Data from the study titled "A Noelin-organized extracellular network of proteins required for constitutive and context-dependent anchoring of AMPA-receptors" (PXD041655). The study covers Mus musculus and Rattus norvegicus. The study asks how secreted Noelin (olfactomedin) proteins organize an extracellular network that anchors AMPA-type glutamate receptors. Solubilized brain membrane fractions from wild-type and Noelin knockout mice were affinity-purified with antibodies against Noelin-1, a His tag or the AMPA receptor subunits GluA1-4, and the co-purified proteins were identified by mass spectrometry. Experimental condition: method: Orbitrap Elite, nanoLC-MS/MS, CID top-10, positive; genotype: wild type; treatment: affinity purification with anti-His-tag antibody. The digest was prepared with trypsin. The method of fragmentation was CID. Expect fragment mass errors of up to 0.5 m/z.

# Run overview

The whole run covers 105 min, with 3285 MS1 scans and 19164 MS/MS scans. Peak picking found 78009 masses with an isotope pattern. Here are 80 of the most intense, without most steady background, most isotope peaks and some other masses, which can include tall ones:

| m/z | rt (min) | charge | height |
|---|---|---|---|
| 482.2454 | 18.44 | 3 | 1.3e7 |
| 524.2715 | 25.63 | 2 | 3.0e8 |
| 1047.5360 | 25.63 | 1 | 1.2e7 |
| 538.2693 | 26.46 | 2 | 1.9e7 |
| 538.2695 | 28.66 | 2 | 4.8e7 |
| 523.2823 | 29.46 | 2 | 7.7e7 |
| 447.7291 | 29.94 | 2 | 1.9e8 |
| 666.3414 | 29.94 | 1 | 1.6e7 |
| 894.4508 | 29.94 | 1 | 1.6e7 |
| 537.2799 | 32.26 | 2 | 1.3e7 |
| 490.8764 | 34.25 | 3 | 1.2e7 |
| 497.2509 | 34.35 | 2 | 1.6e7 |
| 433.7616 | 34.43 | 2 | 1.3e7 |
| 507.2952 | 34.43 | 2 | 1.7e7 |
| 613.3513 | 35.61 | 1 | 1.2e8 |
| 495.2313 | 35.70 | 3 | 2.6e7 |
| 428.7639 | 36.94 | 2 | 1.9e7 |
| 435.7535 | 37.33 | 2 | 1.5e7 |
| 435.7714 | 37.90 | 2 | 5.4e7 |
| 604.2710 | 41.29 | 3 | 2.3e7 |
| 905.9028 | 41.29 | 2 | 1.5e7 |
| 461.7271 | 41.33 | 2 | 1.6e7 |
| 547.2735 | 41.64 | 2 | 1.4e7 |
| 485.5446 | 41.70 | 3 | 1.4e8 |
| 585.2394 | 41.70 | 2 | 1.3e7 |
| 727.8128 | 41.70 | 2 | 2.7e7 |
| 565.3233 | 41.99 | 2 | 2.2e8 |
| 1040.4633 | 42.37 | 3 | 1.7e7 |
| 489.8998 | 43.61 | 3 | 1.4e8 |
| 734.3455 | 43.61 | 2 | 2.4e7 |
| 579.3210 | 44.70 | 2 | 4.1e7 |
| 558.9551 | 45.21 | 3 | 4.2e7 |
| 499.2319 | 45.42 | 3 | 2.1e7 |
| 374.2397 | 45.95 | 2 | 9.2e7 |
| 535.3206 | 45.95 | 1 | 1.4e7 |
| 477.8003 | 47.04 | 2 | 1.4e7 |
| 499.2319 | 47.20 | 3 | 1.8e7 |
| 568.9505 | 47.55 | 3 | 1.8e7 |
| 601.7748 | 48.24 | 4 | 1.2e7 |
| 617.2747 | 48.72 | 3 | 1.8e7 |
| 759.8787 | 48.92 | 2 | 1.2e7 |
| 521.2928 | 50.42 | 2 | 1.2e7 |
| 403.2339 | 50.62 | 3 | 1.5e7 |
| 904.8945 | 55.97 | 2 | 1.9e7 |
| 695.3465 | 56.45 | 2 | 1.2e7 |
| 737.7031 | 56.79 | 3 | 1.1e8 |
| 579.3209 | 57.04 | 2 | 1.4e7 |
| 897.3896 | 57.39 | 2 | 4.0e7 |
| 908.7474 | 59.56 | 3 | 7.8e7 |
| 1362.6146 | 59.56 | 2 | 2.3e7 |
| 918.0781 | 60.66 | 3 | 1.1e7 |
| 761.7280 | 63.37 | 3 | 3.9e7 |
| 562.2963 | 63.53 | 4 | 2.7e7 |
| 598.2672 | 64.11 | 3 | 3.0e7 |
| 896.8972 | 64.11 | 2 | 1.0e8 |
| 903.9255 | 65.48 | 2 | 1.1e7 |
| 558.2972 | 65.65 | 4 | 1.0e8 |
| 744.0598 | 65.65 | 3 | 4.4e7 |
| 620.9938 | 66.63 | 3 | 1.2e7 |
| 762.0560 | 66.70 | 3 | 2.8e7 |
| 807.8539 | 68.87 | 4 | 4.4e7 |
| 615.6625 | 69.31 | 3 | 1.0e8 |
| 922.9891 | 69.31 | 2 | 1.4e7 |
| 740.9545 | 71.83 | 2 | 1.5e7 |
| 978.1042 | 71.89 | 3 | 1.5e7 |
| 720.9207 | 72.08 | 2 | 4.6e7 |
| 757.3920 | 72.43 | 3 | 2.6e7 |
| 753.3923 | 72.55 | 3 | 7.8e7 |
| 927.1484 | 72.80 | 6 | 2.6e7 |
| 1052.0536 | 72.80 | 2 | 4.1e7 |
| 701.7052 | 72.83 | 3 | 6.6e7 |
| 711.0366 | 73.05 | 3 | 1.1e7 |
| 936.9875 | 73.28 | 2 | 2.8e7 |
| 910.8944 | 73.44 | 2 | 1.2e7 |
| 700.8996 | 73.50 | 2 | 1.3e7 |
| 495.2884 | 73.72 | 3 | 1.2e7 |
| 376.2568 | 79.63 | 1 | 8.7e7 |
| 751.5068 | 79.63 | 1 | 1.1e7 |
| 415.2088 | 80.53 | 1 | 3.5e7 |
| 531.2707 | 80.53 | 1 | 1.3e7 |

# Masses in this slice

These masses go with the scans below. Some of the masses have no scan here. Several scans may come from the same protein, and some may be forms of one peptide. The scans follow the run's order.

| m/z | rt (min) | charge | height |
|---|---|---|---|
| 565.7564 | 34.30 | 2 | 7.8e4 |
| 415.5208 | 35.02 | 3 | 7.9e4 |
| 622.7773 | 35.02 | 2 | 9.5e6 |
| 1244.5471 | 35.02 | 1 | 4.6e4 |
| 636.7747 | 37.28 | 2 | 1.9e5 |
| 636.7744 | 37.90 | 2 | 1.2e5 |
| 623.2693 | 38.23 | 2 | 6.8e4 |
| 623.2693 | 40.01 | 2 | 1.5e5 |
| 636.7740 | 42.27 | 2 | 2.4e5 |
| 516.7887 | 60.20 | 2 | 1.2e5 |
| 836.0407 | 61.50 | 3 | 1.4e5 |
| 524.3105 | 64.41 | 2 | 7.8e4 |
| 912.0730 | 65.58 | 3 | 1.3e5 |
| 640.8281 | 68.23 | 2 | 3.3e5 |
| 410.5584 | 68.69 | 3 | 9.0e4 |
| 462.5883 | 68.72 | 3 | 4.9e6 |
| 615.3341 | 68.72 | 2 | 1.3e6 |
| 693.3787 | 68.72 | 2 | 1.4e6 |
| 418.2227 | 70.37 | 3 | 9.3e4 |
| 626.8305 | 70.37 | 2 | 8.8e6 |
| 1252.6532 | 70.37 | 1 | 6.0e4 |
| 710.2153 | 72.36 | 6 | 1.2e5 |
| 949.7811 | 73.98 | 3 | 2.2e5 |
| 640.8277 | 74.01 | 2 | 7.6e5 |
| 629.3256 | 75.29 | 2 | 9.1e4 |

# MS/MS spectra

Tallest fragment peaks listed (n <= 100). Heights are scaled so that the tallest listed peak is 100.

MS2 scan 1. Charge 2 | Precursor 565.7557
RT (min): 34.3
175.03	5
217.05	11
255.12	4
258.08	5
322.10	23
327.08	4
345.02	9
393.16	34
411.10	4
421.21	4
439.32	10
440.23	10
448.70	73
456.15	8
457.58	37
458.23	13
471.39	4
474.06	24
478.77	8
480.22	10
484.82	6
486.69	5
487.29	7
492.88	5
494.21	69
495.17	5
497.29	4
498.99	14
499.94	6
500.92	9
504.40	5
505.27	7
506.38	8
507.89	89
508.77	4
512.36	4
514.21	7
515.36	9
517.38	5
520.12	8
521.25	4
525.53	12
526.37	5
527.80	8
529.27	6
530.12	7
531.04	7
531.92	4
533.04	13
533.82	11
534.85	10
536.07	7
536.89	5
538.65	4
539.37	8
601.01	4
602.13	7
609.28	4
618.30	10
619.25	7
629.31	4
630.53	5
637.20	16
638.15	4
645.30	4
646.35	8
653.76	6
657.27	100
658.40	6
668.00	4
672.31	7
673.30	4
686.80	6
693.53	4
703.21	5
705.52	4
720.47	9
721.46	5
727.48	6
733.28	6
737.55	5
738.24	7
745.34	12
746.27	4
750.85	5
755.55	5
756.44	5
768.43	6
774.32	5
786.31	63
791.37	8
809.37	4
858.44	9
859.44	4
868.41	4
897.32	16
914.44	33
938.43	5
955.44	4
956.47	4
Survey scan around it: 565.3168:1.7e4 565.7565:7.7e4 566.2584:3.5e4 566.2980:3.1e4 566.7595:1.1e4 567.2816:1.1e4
Proposed peptide: TDQEYTAFR (0.99)
Ion assignments:
ion	m/z
y1	175.03
b2	217.05
y2	322.10
b3-H2O	327.08
b3	345.02
y3	393.16
y7-H2O++	448.70
b4-H2O	456.15
y7++	457.58
b4	474.06
y4	494.21
y4 13C	495.17
y8++	515.36
b5	637.20
b5 13C	638.15
y5	657.27
y5 13C	658.40
b6	738.24
y6	786.31
b7	809.37
y7-NH3	897.32
y7	914.44

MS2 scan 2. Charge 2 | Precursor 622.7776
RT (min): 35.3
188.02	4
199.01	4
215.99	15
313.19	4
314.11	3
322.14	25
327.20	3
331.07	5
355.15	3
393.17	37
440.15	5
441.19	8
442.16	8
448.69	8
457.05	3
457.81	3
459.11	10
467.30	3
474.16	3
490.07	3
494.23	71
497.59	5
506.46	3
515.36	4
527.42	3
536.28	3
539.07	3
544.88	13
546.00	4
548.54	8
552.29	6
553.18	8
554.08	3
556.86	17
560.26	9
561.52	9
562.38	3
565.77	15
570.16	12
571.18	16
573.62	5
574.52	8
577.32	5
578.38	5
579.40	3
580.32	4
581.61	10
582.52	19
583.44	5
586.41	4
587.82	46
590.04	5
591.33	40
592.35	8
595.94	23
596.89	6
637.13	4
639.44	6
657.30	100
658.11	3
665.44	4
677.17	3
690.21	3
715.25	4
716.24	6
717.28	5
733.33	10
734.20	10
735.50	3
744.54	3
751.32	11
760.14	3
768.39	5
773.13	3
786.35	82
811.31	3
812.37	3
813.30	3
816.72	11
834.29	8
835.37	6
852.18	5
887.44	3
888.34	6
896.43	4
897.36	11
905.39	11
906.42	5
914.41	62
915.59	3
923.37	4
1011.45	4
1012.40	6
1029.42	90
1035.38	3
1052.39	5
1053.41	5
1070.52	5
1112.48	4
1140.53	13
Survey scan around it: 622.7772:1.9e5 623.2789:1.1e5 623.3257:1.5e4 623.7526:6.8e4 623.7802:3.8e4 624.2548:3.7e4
Relative to scan 1, the neutral mass is about 114.04 Da heavier. Recurring here: scan 1's y2, y3, y4, y5, y6 and y7. Moved by the same mass: that scan's b2 to 331.07 (b3 here), b3 to 459.11 (b4 here), b5 to 751.32 (b6 here), b7 to 923.37 (b8 here).
Proposed peptide: NTDQEYTAFR (0.99)
Ion assignments:
ion	m/z
a2	188.02
b2-NH3	199.01
b2	215.99
y2	322.14
b3	331.07
y3	393.17
b4-H2O	441.19
b4	459.11
y4	494.23
y9-H2O++	556.86
y9++	565.77
b5-H2O	570.16
b5-NH3	571.18
y5	657.30
y5 13C	658.11
b6-H2O	733.33
b6-NH3	734.20
b6	751.32
y6-H2O	768.39
y6	786.35
b7-H2O	834.29
y7-H2O	896.43
y7-NH3	897.36
b8-H2O	905.39
b8-H2O 13C	906.42
y7	914.41
y7 13C	915.59
b8	923.37
y8-H2O	1011.45
y8-NH3	1012.40
y8	1029.42
b9-H2O	1052.39
b9-NH3	1053.41
b9	1070.52
y9-H2O	1112.48

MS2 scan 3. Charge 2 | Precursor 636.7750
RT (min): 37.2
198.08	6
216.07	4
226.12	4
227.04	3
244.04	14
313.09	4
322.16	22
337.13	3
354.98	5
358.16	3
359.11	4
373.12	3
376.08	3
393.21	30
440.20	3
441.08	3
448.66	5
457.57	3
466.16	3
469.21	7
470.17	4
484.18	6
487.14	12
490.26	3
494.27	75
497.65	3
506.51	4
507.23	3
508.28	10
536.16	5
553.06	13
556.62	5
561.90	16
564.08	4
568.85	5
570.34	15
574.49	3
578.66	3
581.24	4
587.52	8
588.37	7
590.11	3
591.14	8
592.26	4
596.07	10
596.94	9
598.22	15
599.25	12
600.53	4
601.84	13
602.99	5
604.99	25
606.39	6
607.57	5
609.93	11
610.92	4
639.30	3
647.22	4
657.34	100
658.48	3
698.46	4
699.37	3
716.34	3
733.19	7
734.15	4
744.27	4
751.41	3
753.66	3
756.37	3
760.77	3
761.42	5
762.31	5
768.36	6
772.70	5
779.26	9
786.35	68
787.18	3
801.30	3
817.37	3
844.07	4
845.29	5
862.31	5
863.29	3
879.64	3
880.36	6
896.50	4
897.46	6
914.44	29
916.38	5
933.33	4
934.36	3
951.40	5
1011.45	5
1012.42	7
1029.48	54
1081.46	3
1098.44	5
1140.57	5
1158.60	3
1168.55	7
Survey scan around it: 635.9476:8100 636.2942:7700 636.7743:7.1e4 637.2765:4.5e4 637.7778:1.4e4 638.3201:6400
Compared with scan 2, this peptide measures about 27.99 Da heavier. The peaks in common include that scan's y2, y3, y4, y5, y6, y7 and y8. Shifted by that mass: scan 2's b2 to 244.04, b3 to 359.11, b4 to 487.14, b6 to 779.26, b8 to 951.40.
Proposed peptide: NT(fo)DQEYTAFR (0.80) or (fo)-NTDQEYTAFR (0.10)
Ion assignments for the leading candidate:
ion	m/z
a2	216.07
b2-H2O	226.12
b2	244.04
y2	322.16
b3	359.11
y3	393.21
b4-H2O	469.21
b4	487.14
y4	494.27
b5-H2O	598.22
y5-H2O	639.30
y5	657.34
y5 13C	658.48
y6-H2O	768.36
b6	779.26
y6	786.35
y6 13C	787.18
b7-H2O	862.31
b7	880.36
y7-H2O	896.50
y7	914.44
b8-H2O	933.33
b8	951.40
y8-H2O	1011.45
y8-NH3	1012.42
y8	1029.48
b9-NH3	1081.46
b9	1098.44
y9-H2O	1140.57

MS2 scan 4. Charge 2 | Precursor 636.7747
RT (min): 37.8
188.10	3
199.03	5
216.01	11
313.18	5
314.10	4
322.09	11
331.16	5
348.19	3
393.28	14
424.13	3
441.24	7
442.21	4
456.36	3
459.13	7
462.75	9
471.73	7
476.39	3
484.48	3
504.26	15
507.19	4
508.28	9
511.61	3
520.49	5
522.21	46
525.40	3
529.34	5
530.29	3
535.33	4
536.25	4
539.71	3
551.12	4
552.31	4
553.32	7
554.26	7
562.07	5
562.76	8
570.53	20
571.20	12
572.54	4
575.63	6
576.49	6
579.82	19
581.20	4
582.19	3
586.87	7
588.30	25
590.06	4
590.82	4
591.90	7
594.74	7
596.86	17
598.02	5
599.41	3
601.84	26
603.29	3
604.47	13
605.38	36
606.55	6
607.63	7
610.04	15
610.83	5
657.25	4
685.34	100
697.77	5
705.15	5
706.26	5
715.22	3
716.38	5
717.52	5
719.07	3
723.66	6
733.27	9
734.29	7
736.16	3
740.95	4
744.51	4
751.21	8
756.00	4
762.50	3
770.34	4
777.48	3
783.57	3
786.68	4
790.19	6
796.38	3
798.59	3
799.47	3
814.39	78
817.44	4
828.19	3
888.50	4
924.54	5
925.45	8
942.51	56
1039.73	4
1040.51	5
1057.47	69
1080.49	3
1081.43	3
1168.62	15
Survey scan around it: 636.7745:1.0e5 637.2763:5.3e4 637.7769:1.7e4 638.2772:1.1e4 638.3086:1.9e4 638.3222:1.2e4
Relative to scan 2, the neutral mass is about 27.99 Da heavier. The peaks in common include scan 2's b2, b3, b4, b6, y2 and y3. Moved by the same mass: that scan's y4 to 522.21, y5 to 685.34, y6 to 814.39, y7 to 942.51, y8 to 1057.47.
Proposed peptide: NTDQEYT(fo)AFR (0.90)
Ion assignments:
ion	m/z
a2	188.10
b2-NH3	199.03
b2	216.01
b3-H2O	313.18
y2	322.09
b3	331.16
y3	393.28
b4-H2O	441.24
b4	459.13
y7-H2O++	462.75
y4-H2O	504.26
y4	522.21
b5-NH3	571.20
y9++	579.82
b5	588.30
y5	685.34
b6-H2O	733.27
b6	751.21
y6-H2O	796.38
y6	814.39
y7-NH3	925.45
y7	942.51
y8	1057.47
b9-H2O	1080.49

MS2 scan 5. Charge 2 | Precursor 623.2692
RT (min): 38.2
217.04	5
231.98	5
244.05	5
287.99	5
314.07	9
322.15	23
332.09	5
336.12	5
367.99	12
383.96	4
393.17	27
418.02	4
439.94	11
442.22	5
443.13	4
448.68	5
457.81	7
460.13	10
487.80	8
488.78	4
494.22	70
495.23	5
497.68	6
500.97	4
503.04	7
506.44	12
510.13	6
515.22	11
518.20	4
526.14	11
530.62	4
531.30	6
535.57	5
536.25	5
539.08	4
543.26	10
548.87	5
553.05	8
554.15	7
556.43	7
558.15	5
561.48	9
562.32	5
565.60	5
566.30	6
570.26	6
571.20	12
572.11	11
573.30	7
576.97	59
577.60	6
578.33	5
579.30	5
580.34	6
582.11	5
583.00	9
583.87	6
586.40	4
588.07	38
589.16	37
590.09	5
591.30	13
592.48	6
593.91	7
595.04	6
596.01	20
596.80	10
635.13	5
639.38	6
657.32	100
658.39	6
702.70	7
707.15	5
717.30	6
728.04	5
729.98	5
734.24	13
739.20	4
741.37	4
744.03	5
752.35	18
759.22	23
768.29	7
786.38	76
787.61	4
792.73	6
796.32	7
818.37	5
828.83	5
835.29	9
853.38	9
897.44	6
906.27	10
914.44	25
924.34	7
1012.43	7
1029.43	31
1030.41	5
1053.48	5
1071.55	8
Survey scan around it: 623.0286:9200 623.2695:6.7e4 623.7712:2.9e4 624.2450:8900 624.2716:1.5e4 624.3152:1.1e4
Compared with scan 2, the neutral mass is about 0.98 Da heavier. Shared peaks include that scan's y2, y3, y4, y5, y6, y7 and y8.
Proposed peptide: N(deam)TDQEYTAFR (0.99)
Ion assignments:
ion	m/z
b2	217.04
b3-H2O	314.07
y2	322.15
b3	332.09
y3	393.17
b4-H2O	442.22
b4	460.13
y4	494.22
y4 13C	495.23
y8++	515.22
b5-H2O	571.20
y5-H2O	639.38
y5	657.32
y5 13C	658.39
b6-H2O	734.24
b6	752.35
y6-H2O	768.29
y6	786.38
b7-H2O	835.29
b7	853.38
b8-H2O	906.27
y7	914.44
b8	924.34
y8-NH3	1012.43
y8	1029.43
y8 13C	1030.41
b9-H2O	1053.48

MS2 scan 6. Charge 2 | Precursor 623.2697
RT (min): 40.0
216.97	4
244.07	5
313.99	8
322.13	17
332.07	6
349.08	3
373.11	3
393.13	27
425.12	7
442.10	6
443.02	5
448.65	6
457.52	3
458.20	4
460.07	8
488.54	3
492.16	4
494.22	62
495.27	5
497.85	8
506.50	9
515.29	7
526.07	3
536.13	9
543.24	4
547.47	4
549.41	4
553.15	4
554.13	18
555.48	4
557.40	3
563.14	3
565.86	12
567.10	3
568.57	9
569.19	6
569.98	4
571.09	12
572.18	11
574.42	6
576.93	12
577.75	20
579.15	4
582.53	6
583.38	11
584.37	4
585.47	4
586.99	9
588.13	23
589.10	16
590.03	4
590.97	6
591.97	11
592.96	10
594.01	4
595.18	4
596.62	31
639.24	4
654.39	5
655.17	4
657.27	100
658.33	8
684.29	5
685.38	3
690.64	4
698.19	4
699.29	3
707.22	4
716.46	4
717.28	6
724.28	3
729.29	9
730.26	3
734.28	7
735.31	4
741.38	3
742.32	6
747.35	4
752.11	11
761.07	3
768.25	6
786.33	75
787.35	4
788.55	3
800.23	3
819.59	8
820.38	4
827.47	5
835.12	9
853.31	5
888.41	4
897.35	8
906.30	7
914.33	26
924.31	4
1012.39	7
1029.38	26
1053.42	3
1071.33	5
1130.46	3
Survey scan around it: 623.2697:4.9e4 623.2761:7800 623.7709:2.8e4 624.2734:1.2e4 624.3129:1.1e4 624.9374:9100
Same precursor as scan 5, but 2 min later. Shared peaks include scan 5's b8, y2, y3, y4, y5, y6, y7 and y8.
Proposed peptide: N(deam)TDQEYTAFR (0.99)
Ion assignments:
ion	m/z
b2	216.97
b3-H2O	313.99
y2	322.13
b3	332.07
y3	393.13
b4-H2O	442.10
b4	460.07
y4	494.22
y4 13C	495.27
y9++	565.86
b5-H2O	571.09
y5-H2O	639.24
y5	657.27
y5 13C	658.33
b6-H2O	734.28
b6-H2O 13C	735.31
b6	752.11
y6-H2O	768.25
y6	786.33
y6 13C	787.35
b7	853.31
y7-NH3	897.35
b8-H2O	906.30
y7	914.33
b8	924.31
y8-NH3	1012.39
y8	1029.38
b9-H2O	1053.42
b9	1071.33
y9	1130.46

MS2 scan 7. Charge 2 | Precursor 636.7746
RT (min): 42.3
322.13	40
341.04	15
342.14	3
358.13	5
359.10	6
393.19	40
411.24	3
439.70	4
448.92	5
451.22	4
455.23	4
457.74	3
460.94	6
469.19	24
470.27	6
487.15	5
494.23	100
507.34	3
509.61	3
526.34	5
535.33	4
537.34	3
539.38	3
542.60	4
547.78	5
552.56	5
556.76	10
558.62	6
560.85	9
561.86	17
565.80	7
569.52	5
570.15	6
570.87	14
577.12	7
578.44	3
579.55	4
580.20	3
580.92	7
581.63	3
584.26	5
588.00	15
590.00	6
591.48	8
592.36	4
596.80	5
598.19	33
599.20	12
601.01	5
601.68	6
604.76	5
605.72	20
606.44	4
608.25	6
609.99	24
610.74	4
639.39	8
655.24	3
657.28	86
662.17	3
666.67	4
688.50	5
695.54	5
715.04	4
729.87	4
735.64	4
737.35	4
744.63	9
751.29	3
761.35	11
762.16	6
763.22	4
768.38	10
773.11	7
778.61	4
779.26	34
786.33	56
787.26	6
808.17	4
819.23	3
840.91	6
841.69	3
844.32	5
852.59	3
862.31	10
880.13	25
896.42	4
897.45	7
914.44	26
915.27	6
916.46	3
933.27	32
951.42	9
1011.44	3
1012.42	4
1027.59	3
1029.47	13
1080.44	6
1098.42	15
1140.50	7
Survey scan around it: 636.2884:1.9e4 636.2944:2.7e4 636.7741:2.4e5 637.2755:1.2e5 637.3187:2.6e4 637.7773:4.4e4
Relative to scan 2, the neutral mass is about 27.99 Da heavier. Shared peaks include scan 2's y2, y3, y4, y5, y6, y7 and y8. Moved by the same mass: scan 2's b3 to 359.10, b4 to 487.15, b6 to 779.26, b8 to 951.42, b9 to 1098.42.
Proposed peptide: (fo)-NTDQEYTAFR (0.85) or anything else (0.15)
Ion assignments:
ion	m/z
y2	322.13
b3-H2O	341.04
b3	359.10
y3	393.19
b4-H2O	469.19
b4-H2O 13C	470.27
b4	487.15
y4	494.23
y9-H2O++	556.76
b5-H2O	598.19
y5-H2O	639.39
y5	657.28
y6-H2O	768.38
b6	779.26
y6	786.33
y6 13C	787.26
b7-H2O	862.31
y7-H2O	896.42
y7	914.44
y7 13C	915.27
b8-H2O	933.27
b8	951.42
y8-H2O	1011.44
y8-NH3	1012.42
y8	1029.47
b9-H2O	1080.44
b9	1098.42

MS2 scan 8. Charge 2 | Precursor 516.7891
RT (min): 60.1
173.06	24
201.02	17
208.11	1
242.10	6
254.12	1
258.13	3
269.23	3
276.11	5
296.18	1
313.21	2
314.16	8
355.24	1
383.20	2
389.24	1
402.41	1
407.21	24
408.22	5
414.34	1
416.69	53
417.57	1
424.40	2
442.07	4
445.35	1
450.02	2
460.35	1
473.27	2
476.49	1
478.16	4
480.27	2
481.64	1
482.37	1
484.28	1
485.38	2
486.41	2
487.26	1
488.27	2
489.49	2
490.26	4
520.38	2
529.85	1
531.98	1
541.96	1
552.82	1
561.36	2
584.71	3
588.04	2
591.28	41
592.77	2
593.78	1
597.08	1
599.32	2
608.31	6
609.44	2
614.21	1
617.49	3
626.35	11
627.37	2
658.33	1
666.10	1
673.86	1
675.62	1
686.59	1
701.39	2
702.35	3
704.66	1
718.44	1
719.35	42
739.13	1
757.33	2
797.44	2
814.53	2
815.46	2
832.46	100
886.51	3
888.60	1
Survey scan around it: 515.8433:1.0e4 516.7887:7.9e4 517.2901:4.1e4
Proposed peptide: SILQAIMEK (0.99)
Ion assignments:
ion	m/z
a2	173.06
b2	201.02
y2-H2O	258.13
y2	276.11
b3	314.16
y3	407.21
y3 13C	408.22
y7++	416.69
y4	520.38
y5	591.28
b6-H2O	608.31
b6	626.35
b6 13C	627.37
y6-H2O	701.39
y6-NH3	702.35
y6	719.35
b7	757.33
y7-H2O	814.53
y7	832.46
b8	886.51

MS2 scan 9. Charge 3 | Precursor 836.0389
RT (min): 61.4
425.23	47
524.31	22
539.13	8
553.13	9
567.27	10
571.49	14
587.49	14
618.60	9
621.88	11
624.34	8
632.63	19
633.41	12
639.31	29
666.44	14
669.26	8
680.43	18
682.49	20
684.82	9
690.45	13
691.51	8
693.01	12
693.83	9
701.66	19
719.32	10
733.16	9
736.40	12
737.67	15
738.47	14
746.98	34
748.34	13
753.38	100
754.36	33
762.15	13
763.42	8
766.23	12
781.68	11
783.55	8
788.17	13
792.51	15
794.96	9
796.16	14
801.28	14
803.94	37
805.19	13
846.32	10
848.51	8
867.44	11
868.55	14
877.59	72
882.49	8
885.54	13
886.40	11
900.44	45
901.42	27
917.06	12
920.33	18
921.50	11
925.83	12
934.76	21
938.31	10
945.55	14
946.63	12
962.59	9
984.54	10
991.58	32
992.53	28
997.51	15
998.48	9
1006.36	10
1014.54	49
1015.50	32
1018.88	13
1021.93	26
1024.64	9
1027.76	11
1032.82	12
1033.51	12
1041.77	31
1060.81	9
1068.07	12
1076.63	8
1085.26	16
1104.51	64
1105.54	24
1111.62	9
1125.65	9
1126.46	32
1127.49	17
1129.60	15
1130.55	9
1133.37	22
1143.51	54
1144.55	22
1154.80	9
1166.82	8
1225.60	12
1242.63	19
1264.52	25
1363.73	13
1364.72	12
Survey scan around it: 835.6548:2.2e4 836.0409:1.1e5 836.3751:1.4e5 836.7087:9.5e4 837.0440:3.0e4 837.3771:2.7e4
Proposed peptide: AGQN(-nh3)GWHVSAIC(cam)VENFNDVSYR (0.40) or AGQ(-nh3)NGWHVSAIC(cam)VENFNDVSYR (0.25) or anything else (0.35)
Ion assignments for the leading candidate:
ion	m/z
y3	425.23
y4	524.31
y5	639.31
b13++	682.49
b14++	746.98
y6	753.38
y6 13C	754.36
b15++	803.94
b16++	877.59
y7-H2O	882.49
y7	900.44
y7 13C	901.42
b9	920.33
b9 13C	921.50
b10	991.58
y8	1014.54
y8 13C	1015.50
b19++	1041.77
b20++	1085.26
b11	1104.51
b11 13C	1105.54
y19++	1125.65
y9-NH3	1126.46
y9-NH3 13C	1127.49
y9	1143.51
y9 13C	1144.55
b21++	1166.82
y10-NH3	1225.60
y10	1242.63
b12	1264.52
b13	1363.73
b13 13C	1364.72

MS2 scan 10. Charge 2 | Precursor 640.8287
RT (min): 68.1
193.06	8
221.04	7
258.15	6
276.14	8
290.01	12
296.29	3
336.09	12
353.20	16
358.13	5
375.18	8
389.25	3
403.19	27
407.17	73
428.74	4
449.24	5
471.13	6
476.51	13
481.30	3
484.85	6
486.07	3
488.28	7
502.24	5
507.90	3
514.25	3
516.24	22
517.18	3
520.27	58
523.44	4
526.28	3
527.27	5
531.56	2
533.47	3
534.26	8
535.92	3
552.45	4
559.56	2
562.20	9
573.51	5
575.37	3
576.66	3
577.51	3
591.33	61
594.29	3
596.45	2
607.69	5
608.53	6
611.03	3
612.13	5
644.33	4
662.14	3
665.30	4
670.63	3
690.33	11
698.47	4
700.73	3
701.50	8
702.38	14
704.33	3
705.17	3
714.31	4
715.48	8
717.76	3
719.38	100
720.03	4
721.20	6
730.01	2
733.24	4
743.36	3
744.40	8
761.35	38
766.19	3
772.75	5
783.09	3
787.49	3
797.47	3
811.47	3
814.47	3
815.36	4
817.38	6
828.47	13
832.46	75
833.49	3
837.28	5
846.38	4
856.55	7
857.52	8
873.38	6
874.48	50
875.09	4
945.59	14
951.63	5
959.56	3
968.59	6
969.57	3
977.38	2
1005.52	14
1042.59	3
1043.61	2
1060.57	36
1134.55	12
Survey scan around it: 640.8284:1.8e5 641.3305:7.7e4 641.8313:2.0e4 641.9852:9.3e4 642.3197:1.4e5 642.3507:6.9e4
Relative to scan 8, this peptide measures about 248.08 Da heavier. Shared peaks include scan 8's y2, y3, y4, y5, y6 and y7. Shifted by that mass: that scan's b2 to 449.24 (b4 here), b3 to 562.20 (b5 here), b6 to 874.48 (b8 here), b7 to 1005.52 (b9 here), b8 to 1134.55 (b10 here).
Proposed peptide: GYS(fo)ILQAIMEK (0.90)
Ion assignments:
ion	m/z
a2	193.06
b2	221.04
y2-H2O	258.15
y2	276.14
b3	336.09
y3	407.17
b4	449.24
y4-H2O	502.24
y4	520.27
b5	562.20
y5	591.33
b6	690.33
y6-NH3	702.38
y6	719.38
b7-H2O	743.36
b7-NH3	744.40
b7	761.35
y7-H2O	814.47
y7	832.46
y7 13C	833.49
b8-H2O	856.55
b8-NH3	857.52
b8	874.48
y8	945.59
b9	1005.52
y9-H2O	1042.59
y9	1060.57
b10	1134.55

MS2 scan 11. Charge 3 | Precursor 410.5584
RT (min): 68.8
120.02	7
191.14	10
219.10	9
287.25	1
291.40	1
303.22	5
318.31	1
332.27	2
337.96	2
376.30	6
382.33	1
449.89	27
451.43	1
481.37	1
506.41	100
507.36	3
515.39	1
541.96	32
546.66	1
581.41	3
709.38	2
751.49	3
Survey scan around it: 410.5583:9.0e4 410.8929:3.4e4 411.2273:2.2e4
Proposed peptide: FAIFGLYDKR (0.99)
Ion assignments:
ion	m/z
a2	191.14
b2	219.10
y2	303.22
b3	332.27
y6++	376.30
y7++	449.89
y8++	506.41
y9++	541.96
y4	581.41
y6	751.49

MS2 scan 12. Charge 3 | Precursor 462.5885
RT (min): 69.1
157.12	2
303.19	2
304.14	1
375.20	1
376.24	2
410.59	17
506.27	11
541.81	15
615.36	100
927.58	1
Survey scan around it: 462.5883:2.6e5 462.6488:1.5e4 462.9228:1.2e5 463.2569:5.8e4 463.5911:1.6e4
Compared with scan 11, the neutral mass is about 156.09 Da heavier. Recurring here: scan 11's y2, y8++ and y9++. Shifted by that mass: that scan's b2 to 375.20 (b4 here).
Proposed peptide: GVFAIFGLYDKR (0.90)
Ion assignments:
ion	m/z
y2	303.19
b4	375.20
y10+++	410.59
y8++	506.27
y9++	541.81
y10++	615.36

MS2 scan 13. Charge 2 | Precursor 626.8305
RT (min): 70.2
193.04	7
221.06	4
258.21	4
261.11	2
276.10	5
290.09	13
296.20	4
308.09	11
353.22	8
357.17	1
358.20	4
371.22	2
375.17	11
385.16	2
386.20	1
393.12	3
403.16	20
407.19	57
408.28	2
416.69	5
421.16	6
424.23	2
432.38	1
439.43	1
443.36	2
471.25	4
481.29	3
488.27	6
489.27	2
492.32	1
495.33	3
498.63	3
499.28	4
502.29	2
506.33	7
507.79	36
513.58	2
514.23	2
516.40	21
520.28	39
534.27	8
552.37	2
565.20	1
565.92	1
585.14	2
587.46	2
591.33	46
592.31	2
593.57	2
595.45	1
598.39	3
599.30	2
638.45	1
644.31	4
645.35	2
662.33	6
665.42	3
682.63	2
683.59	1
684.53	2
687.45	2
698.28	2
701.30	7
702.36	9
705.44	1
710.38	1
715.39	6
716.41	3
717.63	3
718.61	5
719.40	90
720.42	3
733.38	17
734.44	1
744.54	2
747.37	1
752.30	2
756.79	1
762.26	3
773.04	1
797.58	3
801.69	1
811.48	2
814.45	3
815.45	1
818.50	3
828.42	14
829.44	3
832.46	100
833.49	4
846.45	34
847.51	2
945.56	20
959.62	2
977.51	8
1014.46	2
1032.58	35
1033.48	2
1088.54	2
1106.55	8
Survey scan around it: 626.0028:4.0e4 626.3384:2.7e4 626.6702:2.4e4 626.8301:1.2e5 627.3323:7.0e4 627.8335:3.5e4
Relative to scan 10, this peptide measures about 28.00 Da lighter. The peaks in common include scan 10's b2, y2, y3, y4, y5, y6, y7 and y8. Shifted by that mass: scan 10's b3 to 308.09, b4 to 421.16, b5 to 534.27, b6 to 662.33, b7 to 733.38.
Proposed peptide: GYSILQAIMEK (0.99)
Ion assignments:
ion	m/z
a2	193.04
b2	221.06
y2-H2O	258.21
y2	276.10
b3-H2O	290.09
y5++	296.20
b3	308.09
a4	393.12
b4-H2O	403.16
y3	407.19
y3 13C	408.28
y7++	416.69
b4	421.16
a5	506.33
y9-H2O++	507.79
b5-H2O	516.40
y4	520.28
b5	534.27
y5	591.33
y5 13C	592.31
y10++	598.39
b6-H2O	644.31
b6	662.33
y6-H2O	701.30
y6-NH3	702.36
b7-H2O	715.39
y6	719.40
y6 13C	720.42
b7	733.38
b7 13C	734.44
y7-H2O	814.45
a8	818.50
b8-H2O	828.42
y7	832.46
y7 13C	833.49
b8	846.45
b8 13C	847.51
y8	945.56
b9	977.51
y9	1032.58
y9 13C	1033.48
b10-H2O	1088.54
b10	1106.55

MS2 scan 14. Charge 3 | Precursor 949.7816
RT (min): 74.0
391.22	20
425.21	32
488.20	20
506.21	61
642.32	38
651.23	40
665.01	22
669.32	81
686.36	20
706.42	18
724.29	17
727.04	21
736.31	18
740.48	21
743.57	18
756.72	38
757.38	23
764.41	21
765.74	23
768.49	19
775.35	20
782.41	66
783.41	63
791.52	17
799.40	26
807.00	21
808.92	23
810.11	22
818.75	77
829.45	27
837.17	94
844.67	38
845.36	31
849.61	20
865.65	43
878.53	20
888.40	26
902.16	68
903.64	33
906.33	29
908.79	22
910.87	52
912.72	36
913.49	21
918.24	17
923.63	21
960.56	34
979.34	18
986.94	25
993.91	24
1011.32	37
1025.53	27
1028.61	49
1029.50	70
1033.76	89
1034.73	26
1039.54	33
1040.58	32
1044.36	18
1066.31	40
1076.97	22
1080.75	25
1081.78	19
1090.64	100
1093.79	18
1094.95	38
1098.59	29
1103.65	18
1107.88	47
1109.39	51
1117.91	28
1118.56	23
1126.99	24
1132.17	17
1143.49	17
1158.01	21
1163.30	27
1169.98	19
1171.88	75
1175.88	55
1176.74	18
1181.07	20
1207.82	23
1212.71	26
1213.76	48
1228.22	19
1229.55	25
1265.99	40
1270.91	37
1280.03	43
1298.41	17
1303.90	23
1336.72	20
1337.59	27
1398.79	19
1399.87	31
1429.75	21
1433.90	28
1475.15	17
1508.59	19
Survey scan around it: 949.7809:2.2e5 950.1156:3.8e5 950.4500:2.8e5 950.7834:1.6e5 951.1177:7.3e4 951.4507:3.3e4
Proposed peptide: GALLSLLDHYEWNC(cam)FVFLYDTDR (0.99)
Ion assignments:
ion	m/z
y3	391.22
y4-H2O	488.20
y4	506.21
y5	669.32
b13++	756.72
y6-H2O	764.41
y6	782.41
y12++	818.75
b14++	837.17
b15++	910.87
y8	1028.61
b17++	1033.76
y16++	1090.64
b19++	1171.88
b11	1212.71
b21++	1280.03
y20++	1303.90
b12	1398.79

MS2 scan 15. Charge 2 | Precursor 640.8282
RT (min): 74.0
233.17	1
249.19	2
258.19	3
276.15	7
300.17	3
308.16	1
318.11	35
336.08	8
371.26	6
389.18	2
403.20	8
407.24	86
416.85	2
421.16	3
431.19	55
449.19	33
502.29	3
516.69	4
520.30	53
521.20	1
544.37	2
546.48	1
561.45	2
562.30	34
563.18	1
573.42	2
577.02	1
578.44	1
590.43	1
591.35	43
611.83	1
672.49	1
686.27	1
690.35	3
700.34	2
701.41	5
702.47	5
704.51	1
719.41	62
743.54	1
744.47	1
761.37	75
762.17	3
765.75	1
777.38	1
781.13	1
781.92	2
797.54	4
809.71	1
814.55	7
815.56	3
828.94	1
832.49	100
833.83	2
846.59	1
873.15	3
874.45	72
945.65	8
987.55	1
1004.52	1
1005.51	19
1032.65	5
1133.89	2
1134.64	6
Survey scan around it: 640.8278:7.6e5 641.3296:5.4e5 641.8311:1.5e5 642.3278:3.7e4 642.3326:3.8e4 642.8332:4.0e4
Same precursor as scan 10, but 6 min later. A modification may sit on another residue here, which would move the fragments between the two sites. Shared peaks include scan 10's b10, y2, y3, y4, y5, y6, y7 and y8.
Proposed peptide: (fo)-GYSILQAIMEK (0.90)
Ion assignments:
ion	m/z
y2-H2O	258.19
y2	276.15
b3-H2O	318.11
b3	336.08
y3	407.24
a4	421.16
b4-H2O	431.19
b4	449.19
y4-H2O	502.29
y4	520.30
y4 13C	521.20
b5	562.30
b5 13C	563.18
y5-H2O	573.42
y5	591.35
b6	690.35
y6-H2O	701.41
y6	719.41
b7	761.37
b7 13C	762.17
y7-H2O	814.55
y7-H2O 13C	815.56
y7	832.49
b8	874.45
y8	945.65
b9	1005.51
y9	1032.65
b10	1134.64

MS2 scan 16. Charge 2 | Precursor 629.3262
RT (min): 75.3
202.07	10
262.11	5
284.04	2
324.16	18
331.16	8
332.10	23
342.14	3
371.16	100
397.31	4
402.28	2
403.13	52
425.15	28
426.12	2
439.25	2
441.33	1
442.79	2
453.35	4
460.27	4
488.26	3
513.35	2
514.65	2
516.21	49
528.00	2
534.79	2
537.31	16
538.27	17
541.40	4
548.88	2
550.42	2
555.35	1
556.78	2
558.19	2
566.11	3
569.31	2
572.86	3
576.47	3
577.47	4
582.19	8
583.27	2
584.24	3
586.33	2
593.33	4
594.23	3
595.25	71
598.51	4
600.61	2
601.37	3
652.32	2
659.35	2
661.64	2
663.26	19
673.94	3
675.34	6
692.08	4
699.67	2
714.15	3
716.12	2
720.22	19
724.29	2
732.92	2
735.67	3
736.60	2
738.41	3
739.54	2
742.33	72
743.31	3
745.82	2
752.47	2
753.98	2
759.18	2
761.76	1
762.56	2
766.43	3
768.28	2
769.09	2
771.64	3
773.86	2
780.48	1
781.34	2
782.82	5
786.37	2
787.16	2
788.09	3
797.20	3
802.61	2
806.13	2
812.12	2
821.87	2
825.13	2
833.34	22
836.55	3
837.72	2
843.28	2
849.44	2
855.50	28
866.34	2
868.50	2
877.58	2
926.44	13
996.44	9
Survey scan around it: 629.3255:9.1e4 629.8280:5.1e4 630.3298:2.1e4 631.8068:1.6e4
Proposed peptide: (fo)-GVFAIFGLYDK (0.90)
Ion assignments:
ion	m/z
y2	262.11
b3	332.10
b4	403.13
y3	425.15
y3 13C	426.12
a5	488.26
b5	516.21
y9++	537.31
y4	538.27
y5	595.25
b6	663.26
b7	720.22
y6-H2O	724.29
y6	742.33
y6 13C	743.31
b8	833.34
y7	855.50
y8	926.44
b9	996.44

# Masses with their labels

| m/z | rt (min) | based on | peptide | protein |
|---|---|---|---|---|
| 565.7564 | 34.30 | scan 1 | TDQEYTAFR | Gria4 |
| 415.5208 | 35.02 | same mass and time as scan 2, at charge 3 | NTDQEYTAFR | Gria4 |
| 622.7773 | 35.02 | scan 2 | NTDQEYTAFR | Gria4 |
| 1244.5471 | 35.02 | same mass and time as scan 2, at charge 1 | NTDQEYTAFR | Gria4 |
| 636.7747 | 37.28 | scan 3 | NT(fo)DQEYTAFR (site uncertain) | Gria4 |
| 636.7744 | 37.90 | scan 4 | NTDQEYT(fo)AFR | Gria4 |
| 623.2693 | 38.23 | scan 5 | N(deam)TDQEYTAFR | Gria4 |
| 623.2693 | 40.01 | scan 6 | N(deam)TDQEYTAFR | Gria4 |
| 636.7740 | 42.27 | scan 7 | (fo)-NTDQEYTAFR | Gria4 |
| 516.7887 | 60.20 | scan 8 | SILQAIMEK | Gria4 |
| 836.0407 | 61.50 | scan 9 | AGQN(-nh3)GWHVSAIC(cam)VENFNDVSYR (only a guess) | Gria4, if the peptide is right |
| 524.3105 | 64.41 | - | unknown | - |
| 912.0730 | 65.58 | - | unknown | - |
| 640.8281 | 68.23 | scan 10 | GYS(fo)ILQAIMEK | Gria4 |
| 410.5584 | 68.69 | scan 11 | FAIFGLYDKR | Gria4 |
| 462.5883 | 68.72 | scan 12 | GVFAIFGLYDKR | Gria4 |
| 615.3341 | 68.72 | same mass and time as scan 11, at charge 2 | FAIFGLYDKR | Gria4 |
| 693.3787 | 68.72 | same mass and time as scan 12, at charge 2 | GVFAIFGLYDKR | Gria4 |
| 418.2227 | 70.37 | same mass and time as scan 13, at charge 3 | GYSILQAIMEK | Gria4 |
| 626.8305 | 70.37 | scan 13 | GYSILQAIMEK | Gria4 |
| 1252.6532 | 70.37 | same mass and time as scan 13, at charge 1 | GYSILQAIMEK | Gria4 |
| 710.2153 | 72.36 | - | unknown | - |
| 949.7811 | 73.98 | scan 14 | GALLSLLDHYEWNC(cam)FVFLYDTDR | Gria4 |
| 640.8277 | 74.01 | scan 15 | (fo)-GYSILQAIMEK | Gria4 |
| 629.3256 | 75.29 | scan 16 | (fo)-GVFAIFGLYDK | Gria4 |

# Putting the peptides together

- Scans 1, 2, 3, 4, 5, 6, 7, 8, 10, 11, 12, 13, 14, 15 and 16: 8 peptides of Glutamate receptor 4 (Gria4, Q9Z2W8). These scans cover residues 36-45, 90-101 and 140-173 of its 902 residues. Scan 9 may belong here too.